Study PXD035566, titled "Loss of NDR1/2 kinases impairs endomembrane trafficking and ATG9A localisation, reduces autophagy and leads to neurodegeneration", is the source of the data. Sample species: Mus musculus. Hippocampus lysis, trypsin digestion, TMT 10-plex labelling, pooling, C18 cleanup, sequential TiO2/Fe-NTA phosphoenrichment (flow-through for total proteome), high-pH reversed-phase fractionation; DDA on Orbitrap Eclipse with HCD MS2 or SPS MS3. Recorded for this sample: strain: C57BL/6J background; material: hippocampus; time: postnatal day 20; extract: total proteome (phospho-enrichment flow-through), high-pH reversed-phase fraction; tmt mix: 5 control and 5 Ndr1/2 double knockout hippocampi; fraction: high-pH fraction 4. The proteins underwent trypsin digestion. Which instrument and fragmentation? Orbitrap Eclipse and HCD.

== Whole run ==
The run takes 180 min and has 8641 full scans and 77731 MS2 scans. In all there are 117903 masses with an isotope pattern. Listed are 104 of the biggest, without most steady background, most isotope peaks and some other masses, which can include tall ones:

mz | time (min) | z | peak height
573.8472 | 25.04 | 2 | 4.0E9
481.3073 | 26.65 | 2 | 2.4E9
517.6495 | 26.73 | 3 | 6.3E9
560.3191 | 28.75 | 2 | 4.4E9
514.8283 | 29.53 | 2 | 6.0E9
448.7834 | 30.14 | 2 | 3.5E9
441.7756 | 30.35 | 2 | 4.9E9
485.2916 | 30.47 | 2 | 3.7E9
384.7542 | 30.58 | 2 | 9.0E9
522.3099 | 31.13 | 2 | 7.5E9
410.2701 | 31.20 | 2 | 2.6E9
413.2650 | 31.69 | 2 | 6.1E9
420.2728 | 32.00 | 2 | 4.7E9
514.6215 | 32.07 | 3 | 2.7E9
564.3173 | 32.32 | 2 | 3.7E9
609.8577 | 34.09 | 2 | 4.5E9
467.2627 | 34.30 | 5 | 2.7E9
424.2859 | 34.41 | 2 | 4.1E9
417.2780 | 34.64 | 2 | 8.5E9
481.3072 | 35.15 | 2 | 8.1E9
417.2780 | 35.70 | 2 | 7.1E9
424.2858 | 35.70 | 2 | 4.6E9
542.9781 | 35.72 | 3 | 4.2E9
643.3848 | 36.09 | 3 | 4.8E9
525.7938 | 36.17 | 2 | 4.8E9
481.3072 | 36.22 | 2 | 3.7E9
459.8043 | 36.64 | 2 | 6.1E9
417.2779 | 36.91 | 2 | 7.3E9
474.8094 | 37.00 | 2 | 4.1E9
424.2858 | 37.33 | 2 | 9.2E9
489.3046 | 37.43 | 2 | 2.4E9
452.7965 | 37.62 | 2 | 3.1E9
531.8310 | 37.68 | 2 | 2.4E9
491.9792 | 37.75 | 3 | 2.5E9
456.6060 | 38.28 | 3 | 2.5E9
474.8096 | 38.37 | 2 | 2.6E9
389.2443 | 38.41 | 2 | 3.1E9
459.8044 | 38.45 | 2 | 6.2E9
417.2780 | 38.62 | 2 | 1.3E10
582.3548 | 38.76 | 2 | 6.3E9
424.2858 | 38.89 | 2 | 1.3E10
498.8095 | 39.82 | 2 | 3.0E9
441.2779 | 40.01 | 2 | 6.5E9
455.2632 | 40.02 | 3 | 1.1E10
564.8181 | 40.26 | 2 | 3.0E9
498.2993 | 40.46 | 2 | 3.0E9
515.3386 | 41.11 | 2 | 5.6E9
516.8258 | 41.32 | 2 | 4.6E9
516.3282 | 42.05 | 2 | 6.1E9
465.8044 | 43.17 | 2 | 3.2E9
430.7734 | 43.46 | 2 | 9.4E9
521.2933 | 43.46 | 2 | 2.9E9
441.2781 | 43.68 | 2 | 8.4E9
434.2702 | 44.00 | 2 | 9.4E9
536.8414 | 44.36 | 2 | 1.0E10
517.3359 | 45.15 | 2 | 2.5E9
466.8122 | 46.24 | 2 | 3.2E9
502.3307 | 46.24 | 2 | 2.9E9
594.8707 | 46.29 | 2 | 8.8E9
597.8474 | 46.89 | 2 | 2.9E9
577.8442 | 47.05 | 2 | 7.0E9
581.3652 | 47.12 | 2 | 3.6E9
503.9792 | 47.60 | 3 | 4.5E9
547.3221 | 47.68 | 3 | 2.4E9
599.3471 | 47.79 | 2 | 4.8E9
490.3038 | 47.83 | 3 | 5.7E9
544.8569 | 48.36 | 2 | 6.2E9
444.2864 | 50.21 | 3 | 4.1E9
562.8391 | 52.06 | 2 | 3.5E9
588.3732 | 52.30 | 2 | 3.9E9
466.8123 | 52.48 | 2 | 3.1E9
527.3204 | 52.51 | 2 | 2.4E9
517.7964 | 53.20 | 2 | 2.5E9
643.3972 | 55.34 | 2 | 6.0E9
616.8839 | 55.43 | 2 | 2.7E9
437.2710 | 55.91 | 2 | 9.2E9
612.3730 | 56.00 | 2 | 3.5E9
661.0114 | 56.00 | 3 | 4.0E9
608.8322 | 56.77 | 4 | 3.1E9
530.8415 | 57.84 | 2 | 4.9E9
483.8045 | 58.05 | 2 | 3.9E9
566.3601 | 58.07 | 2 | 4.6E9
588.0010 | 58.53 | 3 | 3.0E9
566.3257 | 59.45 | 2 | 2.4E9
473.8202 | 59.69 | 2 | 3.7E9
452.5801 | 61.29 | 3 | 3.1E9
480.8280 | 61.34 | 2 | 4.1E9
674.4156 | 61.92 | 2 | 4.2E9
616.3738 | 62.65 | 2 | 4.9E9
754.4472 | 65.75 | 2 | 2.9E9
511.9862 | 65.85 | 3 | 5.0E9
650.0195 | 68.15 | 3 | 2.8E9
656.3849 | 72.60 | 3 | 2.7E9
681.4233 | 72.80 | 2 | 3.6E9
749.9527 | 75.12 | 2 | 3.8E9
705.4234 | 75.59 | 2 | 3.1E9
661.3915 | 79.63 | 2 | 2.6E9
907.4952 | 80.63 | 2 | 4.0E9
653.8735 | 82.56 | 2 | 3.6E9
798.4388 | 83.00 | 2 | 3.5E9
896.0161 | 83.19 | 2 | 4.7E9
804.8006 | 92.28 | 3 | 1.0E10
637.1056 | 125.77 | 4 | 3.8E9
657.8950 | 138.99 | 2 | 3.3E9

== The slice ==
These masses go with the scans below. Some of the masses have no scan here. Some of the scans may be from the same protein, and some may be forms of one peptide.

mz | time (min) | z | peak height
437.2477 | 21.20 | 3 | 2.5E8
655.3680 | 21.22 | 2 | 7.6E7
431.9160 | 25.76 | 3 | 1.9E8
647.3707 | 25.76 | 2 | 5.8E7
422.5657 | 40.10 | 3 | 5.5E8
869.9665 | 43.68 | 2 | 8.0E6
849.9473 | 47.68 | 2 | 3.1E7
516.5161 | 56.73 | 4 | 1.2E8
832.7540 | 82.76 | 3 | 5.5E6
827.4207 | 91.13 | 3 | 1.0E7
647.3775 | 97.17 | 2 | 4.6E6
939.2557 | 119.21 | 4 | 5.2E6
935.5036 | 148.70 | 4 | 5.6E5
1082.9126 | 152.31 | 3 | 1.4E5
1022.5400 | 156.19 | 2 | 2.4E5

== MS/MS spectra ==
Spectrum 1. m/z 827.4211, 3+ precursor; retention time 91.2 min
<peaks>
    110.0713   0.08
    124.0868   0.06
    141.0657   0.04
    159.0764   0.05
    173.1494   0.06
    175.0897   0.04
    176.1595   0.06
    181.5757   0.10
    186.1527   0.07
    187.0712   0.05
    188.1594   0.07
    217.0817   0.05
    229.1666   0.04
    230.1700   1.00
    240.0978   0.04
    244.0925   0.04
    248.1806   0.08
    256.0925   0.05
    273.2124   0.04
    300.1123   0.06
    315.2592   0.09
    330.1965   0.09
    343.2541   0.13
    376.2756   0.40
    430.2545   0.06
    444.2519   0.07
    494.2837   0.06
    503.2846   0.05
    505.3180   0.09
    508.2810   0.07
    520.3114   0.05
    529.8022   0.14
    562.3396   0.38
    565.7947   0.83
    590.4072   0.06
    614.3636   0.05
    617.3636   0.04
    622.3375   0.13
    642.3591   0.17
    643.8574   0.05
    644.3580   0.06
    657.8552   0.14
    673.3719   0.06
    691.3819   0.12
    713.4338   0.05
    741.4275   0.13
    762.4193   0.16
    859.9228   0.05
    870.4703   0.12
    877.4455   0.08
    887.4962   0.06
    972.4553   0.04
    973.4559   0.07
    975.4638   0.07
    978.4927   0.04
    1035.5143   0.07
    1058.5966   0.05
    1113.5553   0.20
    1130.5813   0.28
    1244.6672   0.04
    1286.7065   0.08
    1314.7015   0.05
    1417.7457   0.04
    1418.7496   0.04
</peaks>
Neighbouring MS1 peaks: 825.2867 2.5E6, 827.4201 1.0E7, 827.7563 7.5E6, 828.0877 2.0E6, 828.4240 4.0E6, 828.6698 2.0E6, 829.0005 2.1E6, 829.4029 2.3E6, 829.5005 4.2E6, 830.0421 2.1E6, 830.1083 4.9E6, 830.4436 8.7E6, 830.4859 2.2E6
Top hit: [TMT6plex]-LC[Carbamidomethyl]RVEQDLAMGTDAEGEK[TMT6plex] - 99%
From: Syntaxin-binding protein 1 (Stxbp1, O08599)
Marked peaks: 376.28 = y1 | 505.32 = y2 | 562.34 = y3 | 691.38 = y4 | 762.42 = y5 | 877.45 = y6 | 978.49 = y7 | 1035.51 = y8 | 343.25 = b1 | 503.28 = b2 | 330.20 = b3²⁺ | 887.50 = b5 | 444.25 = b5²⁺ | 508.28 = b6²⁺ | 1130.58 = b7 | 565.79 = b7²⁺ | 622.34 = b8²⁺ | 1314.70 = b9 | 657.86 = b9²⁺ | 859.92 = b13²⁺ | 673.37 = y4-H2O | 642.36 = b3-NH3 | 741.43 = b4-NH3 | 870.47 = b5-NH3 | 1113.56 = b7-NH3 | 315.26 = a1 | 1286.71 = a9 | 141.07 = GT-H2O internal | 159.08 = GT internal | 187.07 = DA internal | 217.08 = TD internal | 244.09 = QD internal | 230.17 = cleaved tag

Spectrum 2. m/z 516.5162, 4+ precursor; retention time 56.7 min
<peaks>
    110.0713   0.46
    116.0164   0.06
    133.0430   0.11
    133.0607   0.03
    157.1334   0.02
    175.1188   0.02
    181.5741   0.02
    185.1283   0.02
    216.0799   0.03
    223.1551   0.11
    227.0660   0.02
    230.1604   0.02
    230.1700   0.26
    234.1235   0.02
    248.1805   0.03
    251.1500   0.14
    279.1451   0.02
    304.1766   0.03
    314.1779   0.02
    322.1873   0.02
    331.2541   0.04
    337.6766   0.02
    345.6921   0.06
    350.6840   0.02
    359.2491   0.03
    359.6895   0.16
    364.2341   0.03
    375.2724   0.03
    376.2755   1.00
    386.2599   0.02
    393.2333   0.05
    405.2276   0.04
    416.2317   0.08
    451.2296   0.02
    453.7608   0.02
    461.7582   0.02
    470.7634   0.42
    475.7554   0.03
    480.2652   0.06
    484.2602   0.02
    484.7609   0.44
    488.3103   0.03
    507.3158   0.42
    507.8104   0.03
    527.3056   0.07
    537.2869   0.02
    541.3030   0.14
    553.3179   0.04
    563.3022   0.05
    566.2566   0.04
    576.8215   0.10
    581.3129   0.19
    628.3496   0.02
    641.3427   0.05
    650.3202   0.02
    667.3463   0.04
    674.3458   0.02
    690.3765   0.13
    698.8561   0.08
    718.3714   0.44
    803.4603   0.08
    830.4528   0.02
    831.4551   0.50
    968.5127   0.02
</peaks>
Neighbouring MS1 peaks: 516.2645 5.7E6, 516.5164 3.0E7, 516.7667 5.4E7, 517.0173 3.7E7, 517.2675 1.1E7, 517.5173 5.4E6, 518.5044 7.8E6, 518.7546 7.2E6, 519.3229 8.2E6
Top hit: [TMT6plex]-YSTHLHLAEDC[Carbamidomethyl]MK[TMT6plex] - 99%
From: Syntaxin-binding protein 1 (Stxbp1, O08599)
Marked peaks: 376.28 = y1 | 507.32 = y2 | 667.35 = y3 | 393.23 = b1 | 480.27 = b2 | 581.31 = b3 | 718.37 = b4 | 359.69 = b4²⁺ | 831.46 = b5 | 416.23 = b5²⁺ | 968.51 = b6 | 484.76 = b6²⁺ | 541.30 = b7²⁺ | 576.82 = b8²⁺ | 641.34 = b9²⁺ | 698.86 = b10²⁺ | 359.25 = y1-NH3 | 650.32 = y3-NH3 | 563.30 = b3-H2O | 350.68 = b4-H2O²⁺ | 475.76 = b6-H2O²⁺ | 553.32 = a3 | 690.38 = a4 | 803.46 = a5 | 157.13 = LA-CO internal | 185.13 = LA internal | 223.16 = HL-CO internal | 251.15 = HL internal | 322.19 = HLA internal | 364.23 = LHL internal | 451.23 = HLAE internal | 110.07 = imm H | 133.04 = imm C(cam) | 230.17 = cleaved tag

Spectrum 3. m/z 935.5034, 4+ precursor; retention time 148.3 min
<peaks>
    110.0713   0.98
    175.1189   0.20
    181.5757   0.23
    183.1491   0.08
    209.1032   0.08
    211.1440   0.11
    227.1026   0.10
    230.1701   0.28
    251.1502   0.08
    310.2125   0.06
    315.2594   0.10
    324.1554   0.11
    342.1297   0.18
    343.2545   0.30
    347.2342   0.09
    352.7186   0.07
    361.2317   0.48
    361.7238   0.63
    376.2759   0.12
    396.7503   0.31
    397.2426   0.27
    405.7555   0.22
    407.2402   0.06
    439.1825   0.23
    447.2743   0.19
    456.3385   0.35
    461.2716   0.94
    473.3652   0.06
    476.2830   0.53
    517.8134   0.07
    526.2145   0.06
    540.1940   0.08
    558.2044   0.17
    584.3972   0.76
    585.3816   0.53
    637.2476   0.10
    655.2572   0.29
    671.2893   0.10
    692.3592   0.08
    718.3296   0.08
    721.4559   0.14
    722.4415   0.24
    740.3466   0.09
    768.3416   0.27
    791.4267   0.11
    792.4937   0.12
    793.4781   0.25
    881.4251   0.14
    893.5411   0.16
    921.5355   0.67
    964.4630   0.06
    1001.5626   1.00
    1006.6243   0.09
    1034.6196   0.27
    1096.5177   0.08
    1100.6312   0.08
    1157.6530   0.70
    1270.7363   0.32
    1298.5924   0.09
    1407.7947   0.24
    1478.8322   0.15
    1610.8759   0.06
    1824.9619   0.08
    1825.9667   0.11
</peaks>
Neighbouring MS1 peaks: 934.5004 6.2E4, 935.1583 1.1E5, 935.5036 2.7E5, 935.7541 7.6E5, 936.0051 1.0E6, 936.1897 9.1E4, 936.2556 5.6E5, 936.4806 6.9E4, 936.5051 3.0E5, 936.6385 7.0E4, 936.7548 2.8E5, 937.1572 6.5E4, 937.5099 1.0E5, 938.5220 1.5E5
Top hit: [TMT6plex]-LIQHAQ[Deamidated]IPPEDSEIITNMAHLGVPIVTDSTLR - 55% or [TMT6plex]-LIQ[Deamidated]HAQIPPEDSEIITNMAHLGVPIVTDSTLR - 40%
From: Syntaxin-binding protein 1 (Stxbp1, O08599)
Marked peaks for the leading candidate: 175.12 = y1 | 476.28 = y4 | 692.36 = y6 | 791.43 = y7 | 1001.56 = y9 | 1100.63 = y10 | 1157.65 = y11 | 1270.74 = y12 | 1407.79 = y13 | 1478.83 = y14 | 1824.96 = y17 | 343.25 = b1 | 456.34 = b2 | 584.40 = b3 | 721.46 = b4 | 361.23 = b4²⁺ | 792.49 = b5 | 396.75 = b5²⁺ | 921.54 = b6 | 461.27 = b6²⁺ | 1034.62 = b7 | 517.81 = b7²⁺ | 352.72 = b4-NH3²⁺ | 315.26 = a1 | 893.54 = a6 | 1006.62 = a7 | 183.15 = IP-CO internal | 209.10 = HA internal | 211.14 = IP internal | 227.10 = PE internal | 251.15 = HL internal | 310.21 = VPI internal | 324.16 = PPE internal | 342.13 = PED internal | 407.24 = HLGV internal | 439.18 = PPED internal | 526.21 = PPEDS internal | 558.20 = PEDSE internal | 655.26 = PPEDSE internal | 671.29 = PEDSEI internal | 110.07 = imm H | 230.17 = cleaved tag | 1825.97 = y17 13C

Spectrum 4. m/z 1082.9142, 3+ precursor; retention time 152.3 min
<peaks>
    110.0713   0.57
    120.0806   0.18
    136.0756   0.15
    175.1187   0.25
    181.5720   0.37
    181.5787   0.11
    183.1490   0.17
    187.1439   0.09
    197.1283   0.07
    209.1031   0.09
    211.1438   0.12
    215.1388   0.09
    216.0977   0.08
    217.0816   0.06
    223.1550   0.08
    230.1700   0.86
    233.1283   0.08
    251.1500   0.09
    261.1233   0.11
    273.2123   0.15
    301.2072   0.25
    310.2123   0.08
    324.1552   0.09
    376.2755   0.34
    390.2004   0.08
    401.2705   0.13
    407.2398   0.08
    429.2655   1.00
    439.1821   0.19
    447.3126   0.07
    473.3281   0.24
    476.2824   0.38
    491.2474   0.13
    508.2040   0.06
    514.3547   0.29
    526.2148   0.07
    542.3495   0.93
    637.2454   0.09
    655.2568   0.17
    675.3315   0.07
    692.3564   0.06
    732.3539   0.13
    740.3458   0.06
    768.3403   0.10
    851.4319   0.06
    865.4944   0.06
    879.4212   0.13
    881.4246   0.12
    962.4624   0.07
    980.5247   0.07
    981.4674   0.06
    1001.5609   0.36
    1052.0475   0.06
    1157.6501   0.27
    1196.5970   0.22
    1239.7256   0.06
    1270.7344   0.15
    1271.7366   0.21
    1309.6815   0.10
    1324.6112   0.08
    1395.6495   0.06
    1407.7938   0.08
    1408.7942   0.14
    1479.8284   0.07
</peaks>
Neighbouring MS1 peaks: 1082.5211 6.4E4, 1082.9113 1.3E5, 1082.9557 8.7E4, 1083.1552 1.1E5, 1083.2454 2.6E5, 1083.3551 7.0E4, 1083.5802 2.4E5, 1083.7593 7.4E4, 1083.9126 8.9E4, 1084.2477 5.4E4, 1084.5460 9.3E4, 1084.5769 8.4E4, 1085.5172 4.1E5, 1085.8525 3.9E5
Top hit: [TMT6plex]-AQIPPEDSEIITNMAHLGVPIVTDSTLR - 99%
From: Syntaxin-binding protein 1 (Stxbp1, O08599)
Marked peaks: 175.12 = y1 | 476.28 = y4 | 692.36 = y6 | 1001.56 = y9 | 1157.65 = y11 | 1270.73 = y12 | 1407.79 = y13 | 301.21 = b1 | 429.27 = b2 | 542.35 = b3 | 865.49 = b6 | 980.52 = b7 | 1196.60 = b9 | 1309.68 = b10 | 675.33 = y6-NH3 | 273.21 = a1 | 401.27 = a2 | 514.35 = a3 | 183.15 = IP-CO internal | 187.14 = IT-CO internal | 197.13 = VP internal | 209.10 = AH internal | 211.14 = IP internal | 215.14 = IT internal | 216.10 = TN internal | 217.08 = SE internal | 223.16 = HL-CO internal | 251.15 = HL internal | 310.21 = VPI internal | 324.16 = PPE internal | 407.24 = HLGV internal | 439.18 = PPED internal | 526.21 = PPEDS internal | 655.26 = PPEDSE internal | 110.07 = imm H | 230.17 = cleaved tag | 1271.74 = y12 13C

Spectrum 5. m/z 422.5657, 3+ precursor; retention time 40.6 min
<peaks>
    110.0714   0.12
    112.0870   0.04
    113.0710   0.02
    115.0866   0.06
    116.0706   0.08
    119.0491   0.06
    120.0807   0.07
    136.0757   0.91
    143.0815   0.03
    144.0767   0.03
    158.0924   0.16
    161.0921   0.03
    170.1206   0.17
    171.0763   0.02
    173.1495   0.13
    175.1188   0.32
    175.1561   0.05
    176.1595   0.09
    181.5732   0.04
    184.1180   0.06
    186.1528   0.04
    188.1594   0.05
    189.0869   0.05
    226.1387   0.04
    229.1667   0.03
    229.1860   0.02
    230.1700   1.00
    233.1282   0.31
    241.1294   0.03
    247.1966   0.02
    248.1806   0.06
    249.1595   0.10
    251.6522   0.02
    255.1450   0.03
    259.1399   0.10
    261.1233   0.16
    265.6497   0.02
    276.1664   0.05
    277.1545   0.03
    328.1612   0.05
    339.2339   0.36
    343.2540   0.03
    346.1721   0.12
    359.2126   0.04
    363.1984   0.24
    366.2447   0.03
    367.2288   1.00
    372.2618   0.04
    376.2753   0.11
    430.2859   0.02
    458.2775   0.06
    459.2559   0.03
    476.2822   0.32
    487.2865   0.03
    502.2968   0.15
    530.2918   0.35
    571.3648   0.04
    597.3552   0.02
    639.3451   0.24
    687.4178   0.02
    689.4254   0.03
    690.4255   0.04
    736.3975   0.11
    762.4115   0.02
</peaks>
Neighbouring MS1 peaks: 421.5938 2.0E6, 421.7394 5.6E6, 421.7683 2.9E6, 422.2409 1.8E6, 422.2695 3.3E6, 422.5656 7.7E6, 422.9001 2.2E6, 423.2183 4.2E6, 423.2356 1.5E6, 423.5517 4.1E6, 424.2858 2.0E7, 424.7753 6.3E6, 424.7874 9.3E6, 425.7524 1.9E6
Top hit: [TMT6plex]-HYPYISTR - 99%
From: Syntaxin-binding protein 1 (Stxbp1, O08599)
Marked peaks: 175.12 = y1 | 276.17 = y2 | 363.20 = y3 | 476.28 = y4 | 639.35 = y5 | 736.40 = y6 | 367.23 = b1 | 184.12 = b1²⁺ | 530.29 = b2 | 265.65 = b2²⁺ | 158.09 = y1-NH3 | 259.14 = y2-NH3 | 346.17 = y3-NH3 | 459.26 = y4-NH3 | 339.23 = a1 | 502.30 = a2 | 161.09 = ST-CO internal | 171.08 = ST-H2O internal | 189.09 = ST internal | 233.13 = YP-CO internal | 249.16 = YI-CO internal | 261.12 = YP internal | 277.15 = YI internal | 110.07 = imm H | 112.09 = imm R-NH3 | 136.08 = imm Y | 230.17 = cleaved tag

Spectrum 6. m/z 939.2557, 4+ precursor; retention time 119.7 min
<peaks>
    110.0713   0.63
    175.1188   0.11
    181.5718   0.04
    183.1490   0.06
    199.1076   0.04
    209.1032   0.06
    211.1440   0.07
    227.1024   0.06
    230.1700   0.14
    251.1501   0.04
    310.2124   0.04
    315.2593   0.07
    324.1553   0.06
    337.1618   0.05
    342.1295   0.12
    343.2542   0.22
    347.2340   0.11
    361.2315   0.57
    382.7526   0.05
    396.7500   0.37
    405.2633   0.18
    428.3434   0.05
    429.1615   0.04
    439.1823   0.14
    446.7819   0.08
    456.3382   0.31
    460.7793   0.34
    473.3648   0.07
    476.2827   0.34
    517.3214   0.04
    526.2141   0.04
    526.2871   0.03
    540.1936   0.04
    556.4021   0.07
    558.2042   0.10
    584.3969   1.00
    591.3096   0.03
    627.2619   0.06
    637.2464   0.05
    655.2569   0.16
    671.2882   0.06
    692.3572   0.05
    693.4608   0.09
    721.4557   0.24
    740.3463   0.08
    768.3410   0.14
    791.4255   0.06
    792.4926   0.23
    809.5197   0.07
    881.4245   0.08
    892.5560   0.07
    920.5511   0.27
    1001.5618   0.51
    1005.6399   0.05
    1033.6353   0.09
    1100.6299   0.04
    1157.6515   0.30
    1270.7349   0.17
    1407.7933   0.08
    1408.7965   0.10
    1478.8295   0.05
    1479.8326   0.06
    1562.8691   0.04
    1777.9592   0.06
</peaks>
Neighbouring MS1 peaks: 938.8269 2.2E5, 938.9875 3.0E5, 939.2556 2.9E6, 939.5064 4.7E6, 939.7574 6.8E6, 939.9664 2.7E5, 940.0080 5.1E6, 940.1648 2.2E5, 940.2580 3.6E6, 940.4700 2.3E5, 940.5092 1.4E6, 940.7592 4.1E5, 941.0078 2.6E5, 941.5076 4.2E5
Relative to scan 4, the neutral mass is about 507.27 Da heavier. Shared peaks include scan 4's y1, y4, y6, y9, y11, y12 and y13.
Top hit: [TMT6plex]-LIQHAQIPPEDSEIITNM[Oxidation]AHLGVPIVTDSTLR - 99%
From: Syntaxin-binding protein 1 (Stxbp1, O08599)
Marked peaks: 175.12 = y1 | 476.28 = y4 | 591.31 = y5 | 692.36 = y6 | 791.43 = y7 | 1001.56 = y9 | 1100.63 = y10 | 1157.65 = y11 | 1270.73 = y12 | 1407.79 = y13 | 1478.83 = y14 | 343.25 = b1 | 456.34 = b2 | 584.40 = b3 | 721.46 = b4 | 361.23 = b4²⁺ | 792.49 = b5 | 396.75 = b5²⁺ | 920.55 = b6 | 460.78 = b6²⁺ | 1033.64 = b7 | 517.32 = b7²⁺ | 315.26 = a1 | 428.34 = a2 | 556.40 = a3 | 693.46 = a4 | 892.56 = a6 | 1005.64 = a7 | 183.15 = IP-CO internal | 199.11 = PE-CO internal | 209.10 = HA internal | 211.14 = IP internal | 227.10 = PE internal | 251.15 = HL internal | 310.21 = VPI internal | 324.16 = PPE internal | 337.16 = QHA internal | 342.13 = PED internal | 429.16 = PEDS internal | 439.18 = PPED internal | 526.21 = PPEDS internal | 526.29 = PIVTD internal | 558.20 = PEDSE internal | 655.26 = PPEDSE internal | 671.29 = PEDSEI internal | 110.07 = imm H | 230.17 = cleaved tag | 1408.80 = y13 13C | 1479.83 = y14 13C

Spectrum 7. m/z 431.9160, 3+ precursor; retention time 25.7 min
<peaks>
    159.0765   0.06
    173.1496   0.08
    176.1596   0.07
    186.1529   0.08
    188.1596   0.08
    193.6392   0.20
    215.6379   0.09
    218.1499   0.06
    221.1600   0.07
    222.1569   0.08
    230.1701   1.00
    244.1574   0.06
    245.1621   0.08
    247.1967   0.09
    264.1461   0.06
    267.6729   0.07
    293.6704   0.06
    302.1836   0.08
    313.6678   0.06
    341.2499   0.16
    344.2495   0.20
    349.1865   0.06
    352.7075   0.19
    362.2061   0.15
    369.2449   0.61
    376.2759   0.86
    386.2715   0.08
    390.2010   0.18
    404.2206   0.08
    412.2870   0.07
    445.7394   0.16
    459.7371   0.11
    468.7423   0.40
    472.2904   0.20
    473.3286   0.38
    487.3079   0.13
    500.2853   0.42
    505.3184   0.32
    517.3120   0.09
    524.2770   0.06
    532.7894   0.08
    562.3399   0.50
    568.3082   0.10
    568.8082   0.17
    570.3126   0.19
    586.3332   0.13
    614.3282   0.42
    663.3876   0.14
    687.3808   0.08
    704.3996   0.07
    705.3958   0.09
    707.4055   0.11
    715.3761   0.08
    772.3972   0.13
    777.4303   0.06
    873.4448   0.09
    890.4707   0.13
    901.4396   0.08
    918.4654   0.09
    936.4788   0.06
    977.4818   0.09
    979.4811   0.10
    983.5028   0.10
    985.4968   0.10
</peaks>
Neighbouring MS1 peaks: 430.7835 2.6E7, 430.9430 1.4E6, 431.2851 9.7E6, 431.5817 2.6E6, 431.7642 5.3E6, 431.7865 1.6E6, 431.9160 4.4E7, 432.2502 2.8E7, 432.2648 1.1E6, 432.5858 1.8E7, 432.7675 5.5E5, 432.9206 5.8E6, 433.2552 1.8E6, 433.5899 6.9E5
Top hit: [TMT6plex]-RMNTGEK[TMT6plex] - 99%
From: Syntaxin-binding protein 1 (Stxbp1, O08599)
Marked peaks: 376.28 = y1 | 505.32 = y2 | 562.34 = y3 | 663.39 = y4 | 777.43 = y5 | 386.27 = b1 | 193.64 = b1²⁺ | 517.31 = b2 | 918.47 = b6 | 459.74 = b6²⁺ | 487.31 = y2-H2O | 244.16 = y2-H2O²⁺ | 500.29 = b2-NH3 | 614.33 = b3-NH3 | 715.38 = b4-NH3 | 772.40 = b5-NH3 | 901.44 = b6-NH3 | 890.47 = a6 | 230.17 = cleaved tag

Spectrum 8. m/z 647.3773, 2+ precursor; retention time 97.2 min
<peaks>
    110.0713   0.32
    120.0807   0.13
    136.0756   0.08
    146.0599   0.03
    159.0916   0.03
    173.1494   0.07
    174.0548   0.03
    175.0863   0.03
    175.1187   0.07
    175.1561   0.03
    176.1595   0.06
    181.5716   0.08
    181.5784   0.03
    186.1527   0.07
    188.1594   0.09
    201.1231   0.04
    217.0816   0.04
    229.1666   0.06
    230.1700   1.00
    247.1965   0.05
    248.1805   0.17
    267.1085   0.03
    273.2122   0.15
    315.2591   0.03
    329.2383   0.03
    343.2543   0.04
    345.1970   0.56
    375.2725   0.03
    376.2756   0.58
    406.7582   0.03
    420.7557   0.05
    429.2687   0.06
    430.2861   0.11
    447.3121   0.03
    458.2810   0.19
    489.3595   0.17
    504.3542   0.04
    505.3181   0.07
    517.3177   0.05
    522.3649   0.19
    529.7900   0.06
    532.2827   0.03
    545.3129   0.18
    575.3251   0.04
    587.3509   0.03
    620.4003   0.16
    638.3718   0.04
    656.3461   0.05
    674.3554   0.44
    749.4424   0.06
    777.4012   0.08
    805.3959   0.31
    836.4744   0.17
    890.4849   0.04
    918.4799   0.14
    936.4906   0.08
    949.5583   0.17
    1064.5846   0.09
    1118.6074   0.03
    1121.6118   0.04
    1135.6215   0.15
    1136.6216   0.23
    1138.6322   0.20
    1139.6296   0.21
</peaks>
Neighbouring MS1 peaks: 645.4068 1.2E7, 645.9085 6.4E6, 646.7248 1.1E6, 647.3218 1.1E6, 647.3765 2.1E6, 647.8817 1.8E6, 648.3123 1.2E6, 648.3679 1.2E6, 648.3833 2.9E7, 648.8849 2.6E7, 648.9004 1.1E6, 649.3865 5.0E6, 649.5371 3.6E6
Top hit: [TMT6plex]-DLSQ[Deamidated]MLK[TMT6plex] - 90% or [TMT6plex]-DLSQ[Deamidated]MIK[TMT6plex] - 10%
From: Syntaxin-binding protein 1 (Stxbp1, O08599) (or a close relative)
Marked peaks for the leading candidate: 376.28 = y1 | 489.36 = y2 | 620.40 = y3 | 749.44 = y4 | 836.47 = y5 | 949.56 = y6 | 345.20 = b1 | 458.28 = b2 | 545.31 = b3 | 674.36 = b4 | 805.40 = b5 | 918.48 = b6 | 656.35 = b4-H2O | 430.29 = a2 | 517.32 = a3 | 777.40 = a5 | 890.48 = a6 | 638.37 = precursor-H2O²⁺ | 201.12 = LS internal | 217.08 = SQ[Deamidated] internal | 230.17 = cleaved tag

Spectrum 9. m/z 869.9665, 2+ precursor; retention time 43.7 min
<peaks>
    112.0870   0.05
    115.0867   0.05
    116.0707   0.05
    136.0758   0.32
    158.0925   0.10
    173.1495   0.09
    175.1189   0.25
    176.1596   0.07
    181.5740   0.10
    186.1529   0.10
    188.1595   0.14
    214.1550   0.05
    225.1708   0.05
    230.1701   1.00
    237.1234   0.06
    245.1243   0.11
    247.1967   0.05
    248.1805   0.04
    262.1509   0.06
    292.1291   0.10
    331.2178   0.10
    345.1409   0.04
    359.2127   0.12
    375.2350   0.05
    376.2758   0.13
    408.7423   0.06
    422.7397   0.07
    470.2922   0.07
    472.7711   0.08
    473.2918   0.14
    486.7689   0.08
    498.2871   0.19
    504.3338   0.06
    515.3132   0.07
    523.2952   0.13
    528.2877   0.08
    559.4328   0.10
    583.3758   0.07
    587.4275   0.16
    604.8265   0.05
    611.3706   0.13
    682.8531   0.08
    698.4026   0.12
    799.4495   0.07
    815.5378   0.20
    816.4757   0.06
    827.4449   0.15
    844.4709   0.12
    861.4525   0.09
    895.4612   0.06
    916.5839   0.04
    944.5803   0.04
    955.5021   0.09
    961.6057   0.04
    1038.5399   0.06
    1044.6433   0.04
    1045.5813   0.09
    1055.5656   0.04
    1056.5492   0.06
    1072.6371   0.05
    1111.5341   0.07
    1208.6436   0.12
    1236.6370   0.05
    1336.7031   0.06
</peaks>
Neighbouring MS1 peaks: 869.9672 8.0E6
Top hit: [TMT6plex]-ERISEQTYQLSR - 99%
From: Syntaxin-binding protein 1 (Stxbp1, O08599)
Marked peaks: 175.12 = y1 | 262.15 = y2 | 375.24 = y3 | 895.46 = y7 | 1111.53 = y9 | 359.21 = b1 | 515.31 = b2 | 844.47 = b5 | 486.77 = b6²⁺ | 1236.64 = b8 | 682.85 = b9²⁺ | 158.09 = y1-NH3 | 245.12 = y2-NH3 | 498.29 = b2-NH3 | 611.37 = b3-NH3 | 698.40 = b4-NH3 | 827.44 = b5-NH3 | 955.50 = b6-NH3 | 1055.57 = b7-H2O | 1056.55 = b7-NH3 | 528.29 = b7-H2O²⁺ | 331.22 = a1 | 816.48 = a5 | 1208.64 = a8 | 861.45 = precursor-NH3²⁺ | 345.14 = SEQ internal | 112.09 = imm R-NH3 | 136.08 = imm Y | 230.17 = cleaved tag

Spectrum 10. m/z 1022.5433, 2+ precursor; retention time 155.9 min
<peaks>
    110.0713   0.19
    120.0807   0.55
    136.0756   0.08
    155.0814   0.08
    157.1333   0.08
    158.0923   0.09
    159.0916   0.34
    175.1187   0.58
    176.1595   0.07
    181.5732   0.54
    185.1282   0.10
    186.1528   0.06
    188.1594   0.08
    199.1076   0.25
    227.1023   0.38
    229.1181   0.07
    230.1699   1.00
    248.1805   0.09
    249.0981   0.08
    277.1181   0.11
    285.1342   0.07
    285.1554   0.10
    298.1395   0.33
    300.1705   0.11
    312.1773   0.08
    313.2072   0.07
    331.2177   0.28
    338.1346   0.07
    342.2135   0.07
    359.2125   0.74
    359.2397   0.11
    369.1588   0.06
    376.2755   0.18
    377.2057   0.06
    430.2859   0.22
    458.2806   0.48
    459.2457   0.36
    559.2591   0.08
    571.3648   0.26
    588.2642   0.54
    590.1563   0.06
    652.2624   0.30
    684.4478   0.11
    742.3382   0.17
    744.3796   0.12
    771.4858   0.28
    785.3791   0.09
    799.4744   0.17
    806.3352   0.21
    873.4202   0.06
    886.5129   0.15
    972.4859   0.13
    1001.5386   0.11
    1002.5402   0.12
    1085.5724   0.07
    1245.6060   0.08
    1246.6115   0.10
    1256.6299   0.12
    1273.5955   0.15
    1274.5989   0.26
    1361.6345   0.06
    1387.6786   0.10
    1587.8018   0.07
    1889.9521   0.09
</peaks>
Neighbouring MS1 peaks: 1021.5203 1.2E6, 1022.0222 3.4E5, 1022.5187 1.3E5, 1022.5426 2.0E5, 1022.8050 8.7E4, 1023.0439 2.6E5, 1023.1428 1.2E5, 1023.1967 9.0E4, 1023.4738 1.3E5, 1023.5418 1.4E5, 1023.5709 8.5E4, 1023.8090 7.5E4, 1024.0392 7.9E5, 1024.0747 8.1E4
Top hit: [TMT6plex]-EVLLDEDDDLWIALR - 99%
From: Syntaxin-binding protein 1 (Stxbp1, O08599)
Marked peaks: 175.12 = y1 | 359.24 = y3 | 771.49 = y6 | 886.51 = y7 | 1001.54 = y8 | 1245.61 = y10 | 359.21 = b1 | 458.28 = b2 | 571.36 = b3 | 684.45 = b4 | 799.47 = b5 | 1273.60 = b9 | 158.09 = y1-NH3 | 342.21 = y3-NH3 | 331.22 = a1 | 430.29 = a2 | 159.09 = imm W | 230.17 = cleaved tag | 1002.54 = y8 13C | 1246.61 = y10 13C

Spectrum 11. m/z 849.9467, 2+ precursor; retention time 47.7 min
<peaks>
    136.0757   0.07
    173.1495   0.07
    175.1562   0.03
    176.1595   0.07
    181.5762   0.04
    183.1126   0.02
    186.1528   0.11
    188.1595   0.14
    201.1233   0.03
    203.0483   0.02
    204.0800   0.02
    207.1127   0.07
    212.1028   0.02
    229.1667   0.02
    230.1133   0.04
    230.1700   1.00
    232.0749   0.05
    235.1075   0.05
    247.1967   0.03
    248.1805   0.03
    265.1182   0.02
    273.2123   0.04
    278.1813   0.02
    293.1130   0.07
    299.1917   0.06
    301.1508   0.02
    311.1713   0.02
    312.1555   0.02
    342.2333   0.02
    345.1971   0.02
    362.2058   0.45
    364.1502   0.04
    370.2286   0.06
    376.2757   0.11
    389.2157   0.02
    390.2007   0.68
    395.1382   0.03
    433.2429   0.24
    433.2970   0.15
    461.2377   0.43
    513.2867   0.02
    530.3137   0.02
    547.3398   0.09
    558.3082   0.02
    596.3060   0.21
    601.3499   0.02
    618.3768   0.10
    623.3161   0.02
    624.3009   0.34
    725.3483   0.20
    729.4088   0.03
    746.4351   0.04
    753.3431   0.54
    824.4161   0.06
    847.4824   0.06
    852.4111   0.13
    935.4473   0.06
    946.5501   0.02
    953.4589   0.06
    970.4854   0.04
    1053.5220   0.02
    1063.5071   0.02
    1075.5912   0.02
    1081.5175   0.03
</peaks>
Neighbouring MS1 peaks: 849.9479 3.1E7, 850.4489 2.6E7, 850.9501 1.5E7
Top hit: [TMT6plex]-C[Carbamidomethyl]AYEVTQANGK[TMT6plex] - 99%
From: Syntaxin-binding protein 1 (Stxbp1, O08599)
Marked peaks: 376.28 = y1 | 433.30 = y2 | 547.34 = y3 | 618.38 = y4 | 746.44 = y5 | 847.48 = y6 | 946.55 = y7 | 1075.59 = y8 | 390.20 = b1 | 461.24 = b2 | 624.30 = b3 | 753.34 = b4 | 852.41 = b5 | 953.46 = b6 | 1081.52 = b7 | 530.31 = y3-NH3 | 601.35 = y4-NH3 | 729.41 = y5-NH3 | 935.45 = b6-H2O | 1063.51 = b7-H2O | 362.21 = a1 | 433.24 = a2 | 596.31 = a3 | 725.35 = a4 | 824.42 = a5 | 1053.52 = a7 | 183.11 = VT-H2O internal | 201.12 = VT internal | 207.11 = AY-CO internal | 212.10 = TQ-H2O internal | 230.11 = TQ internal | 235.11 = AY internal | 265.12 = YE-CO internal | 293.11 = YE internal | 301.15 = TQA internal | 364.15 = AYE internal | 136.08 = imm Y | 230.17 = cleaved tag

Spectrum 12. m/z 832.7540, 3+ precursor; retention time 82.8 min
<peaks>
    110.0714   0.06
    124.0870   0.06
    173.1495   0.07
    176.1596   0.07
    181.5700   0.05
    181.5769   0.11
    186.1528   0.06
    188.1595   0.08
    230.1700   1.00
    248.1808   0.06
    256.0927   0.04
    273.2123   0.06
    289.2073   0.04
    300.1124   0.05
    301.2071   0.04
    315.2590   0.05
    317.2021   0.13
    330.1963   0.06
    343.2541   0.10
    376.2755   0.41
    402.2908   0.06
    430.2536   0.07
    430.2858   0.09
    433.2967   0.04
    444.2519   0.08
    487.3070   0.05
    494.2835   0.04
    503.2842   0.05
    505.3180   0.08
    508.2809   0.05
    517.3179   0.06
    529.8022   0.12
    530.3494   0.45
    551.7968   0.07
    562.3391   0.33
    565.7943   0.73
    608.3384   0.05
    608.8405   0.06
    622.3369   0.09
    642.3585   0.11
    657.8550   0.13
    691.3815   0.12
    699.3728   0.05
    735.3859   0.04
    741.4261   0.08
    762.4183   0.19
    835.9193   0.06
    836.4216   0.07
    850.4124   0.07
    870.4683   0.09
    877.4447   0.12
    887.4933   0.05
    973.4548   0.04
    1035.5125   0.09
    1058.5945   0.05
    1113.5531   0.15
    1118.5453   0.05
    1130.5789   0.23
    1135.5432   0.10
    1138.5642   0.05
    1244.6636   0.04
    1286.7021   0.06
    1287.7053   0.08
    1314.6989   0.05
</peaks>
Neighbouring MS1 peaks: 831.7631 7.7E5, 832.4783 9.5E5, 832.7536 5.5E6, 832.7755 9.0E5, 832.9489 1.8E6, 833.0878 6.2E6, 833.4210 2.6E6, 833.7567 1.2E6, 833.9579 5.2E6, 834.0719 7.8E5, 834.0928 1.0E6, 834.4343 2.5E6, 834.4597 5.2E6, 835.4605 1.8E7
Relative to scan 1, the neutral mass is about 16.00 Da heavier. Recurring here: that scan's b9²⁺, y1, y2, y3, y4, y5, y6 and y8.
Top hit: [TMT6plex]-LC[Carbamidomethyl]RVEQDLAM[Oxidation]GTDAEGEK[TMT6plex] - 99%
From: Syntaxin-binding protein 1 (Stxbp1, O08599)
Marked peaks: 376.28 = y1 | 505.32 = y2 | 562.34 = y3 | 691.38 = y4 | 762.42 = y5 | 877.44 = y6 | 1035.51 = y8 | 343.25 = b1 | 503.28 = b2 | 330.20 = b3²⁺ | 887.49 = b5 | 444.25 = b5²⁺ | 508.28 = b6²⁺ | 1130.58 = b7 | 565.79 = b7²⁺ | 622.34 = b8²⁺ | 1314.70 = b9 | 657.86 = b9²⁺ | 487.31 = y2-H2O | 1118.55 = y9-CH4SO | 642.36 = b3-NH3 | 741.43 = b4-NH3 | 870.47 = b5-NH3 | 1113.55 = b7-NH3 | 315.26 = a1 | 1286.70 = a9 | 230.17 = cleaved tag | 1287.71 = a9 13C

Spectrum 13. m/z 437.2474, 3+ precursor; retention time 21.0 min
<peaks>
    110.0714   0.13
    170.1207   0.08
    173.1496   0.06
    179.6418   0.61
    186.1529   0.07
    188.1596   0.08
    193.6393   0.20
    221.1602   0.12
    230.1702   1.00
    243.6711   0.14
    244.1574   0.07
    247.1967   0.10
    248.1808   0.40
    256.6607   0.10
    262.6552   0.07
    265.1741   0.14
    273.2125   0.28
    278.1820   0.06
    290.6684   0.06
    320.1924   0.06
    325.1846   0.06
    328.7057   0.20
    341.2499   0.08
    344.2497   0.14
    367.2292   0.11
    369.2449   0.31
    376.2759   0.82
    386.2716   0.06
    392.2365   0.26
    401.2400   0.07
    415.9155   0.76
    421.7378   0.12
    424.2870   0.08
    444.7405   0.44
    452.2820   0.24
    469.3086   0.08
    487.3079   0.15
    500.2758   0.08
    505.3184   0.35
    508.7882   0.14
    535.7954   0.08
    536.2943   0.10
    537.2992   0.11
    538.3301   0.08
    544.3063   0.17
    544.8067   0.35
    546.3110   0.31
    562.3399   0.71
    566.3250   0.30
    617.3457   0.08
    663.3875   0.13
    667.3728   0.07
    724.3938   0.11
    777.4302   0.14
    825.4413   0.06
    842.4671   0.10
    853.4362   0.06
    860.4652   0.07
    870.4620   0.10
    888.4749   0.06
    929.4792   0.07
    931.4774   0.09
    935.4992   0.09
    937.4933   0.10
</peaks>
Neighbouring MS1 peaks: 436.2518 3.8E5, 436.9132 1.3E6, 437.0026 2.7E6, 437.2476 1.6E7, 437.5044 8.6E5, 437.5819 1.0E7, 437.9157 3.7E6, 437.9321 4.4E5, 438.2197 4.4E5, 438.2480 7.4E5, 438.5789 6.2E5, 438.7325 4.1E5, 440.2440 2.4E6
Relative to scan 7, the neutral mass is about 15.99 Da heavier. The peaks in common include scan 7's b1, b1²⁺, y1, y2, y3, y4 and y5.
Top hit: [TMT6plex]-RM[Oxidation]NTGEK[TMT6plex] - 99%
From: Syntaxin-binding protein 1 (Stxbp1, O08599)
Marked peaks: 376.28 = y1 | 505.32 = y2 | 562.34 = y3 | 663.39 = y4 | 777.43 = y5 | 386.27 = b1 | 193.64 = b1²⁺ | 487.31 = y2-H2O | 244.16 = y2-H2O²⁺ | 860.47 = y6-CH4SO | 469.31 = b2-CH4SO | 870.46 = b6-CH4SO | 415.92 = precursor-CH4SO³⁺ | 230.17 = cleaved tag

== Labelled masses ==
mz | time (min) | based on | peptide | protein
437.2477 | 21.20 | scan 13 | [TMT6plex]-RM[Oxidation]NTGEK[TMT6plex] | Stxbp1
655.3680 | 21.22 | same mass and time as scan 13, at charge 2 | [TMT6plex]-RM[Oxidation]NTGEK[TMT6plex] | Stxbp1
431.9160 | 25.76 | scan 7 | [TMT6plex]-RMNTGEK[TMT6plex] | Stxbp1
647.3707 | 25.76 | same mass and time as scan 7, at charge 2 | [TMT6plex]-RMNTGEK[TMT6plex] | Stxbp1
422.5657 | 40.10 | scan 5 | [TMT6plex]-HYPYISTR | Stxbp1
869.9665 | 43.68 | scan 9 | [TMT6plex]-ERISEQTYQLSR | Stxbp1
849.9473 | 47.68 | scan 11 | [TMT6plex]-C[Carbamidomethyl]AYEVTQANGK[TMT6plex] | Stxbp1
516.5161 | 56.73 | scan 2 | [TMT6plex]-YSTHLHLAEDC[Carbamidomethyl]MK[TMT6plex] | Stxbp1
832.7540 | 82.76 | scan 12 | [TMT6plex]-LC[Carbamidomethyl]RVEQDLAM[Oxidation]GTDAEGEK[TMT6plex] | Stxbp1
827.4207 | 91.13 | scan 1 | [TMT6plex]-LC[Carbamidomethyl]RVEQDLAMGTDAEGEK[TMT6plex] | Stxbp1
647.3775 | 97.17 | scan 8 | [TMT6plex]-DLSQ[Deamidated]MLK[TMT6plex] | Stxbp1 (or a close relative)
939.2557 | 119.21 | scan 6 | [TMT6plex]-LIQHAQIPPEDSEIITNM[Oxidation]AHLGVPIVTDSTLR | Stxbp1
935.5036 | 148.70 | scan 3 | [TMT6plex]-LIQHAQ[Deamidated]IPPEDSEIITNMAHLGVPIVTDSTLR (site uncertain) | Stxbp1
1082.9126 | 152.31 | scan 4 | [TMT6plex]-AQIPPEDSEIITNMAHLGVPIVTDSTLR | Stxbp1
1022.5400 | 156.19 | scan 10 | [TMT6plex]-EVLLDEDDDLWIALR | Stxbp1

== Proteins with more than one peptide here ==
- Scans 1, 2, 3, 4, 5, 6, 7, 8, 9, 10, 11, 12 and 13: 10 peptides of Syntaxin-binding protein 1 (Stxbp1, O08599). These scans cover residues 278-292, 315-321, 326-332, 344-356, 365-382, 426-457, 466-477, 498-505 and 552-562 of its 594 residues. 1 of the peptides could also come from a close relative.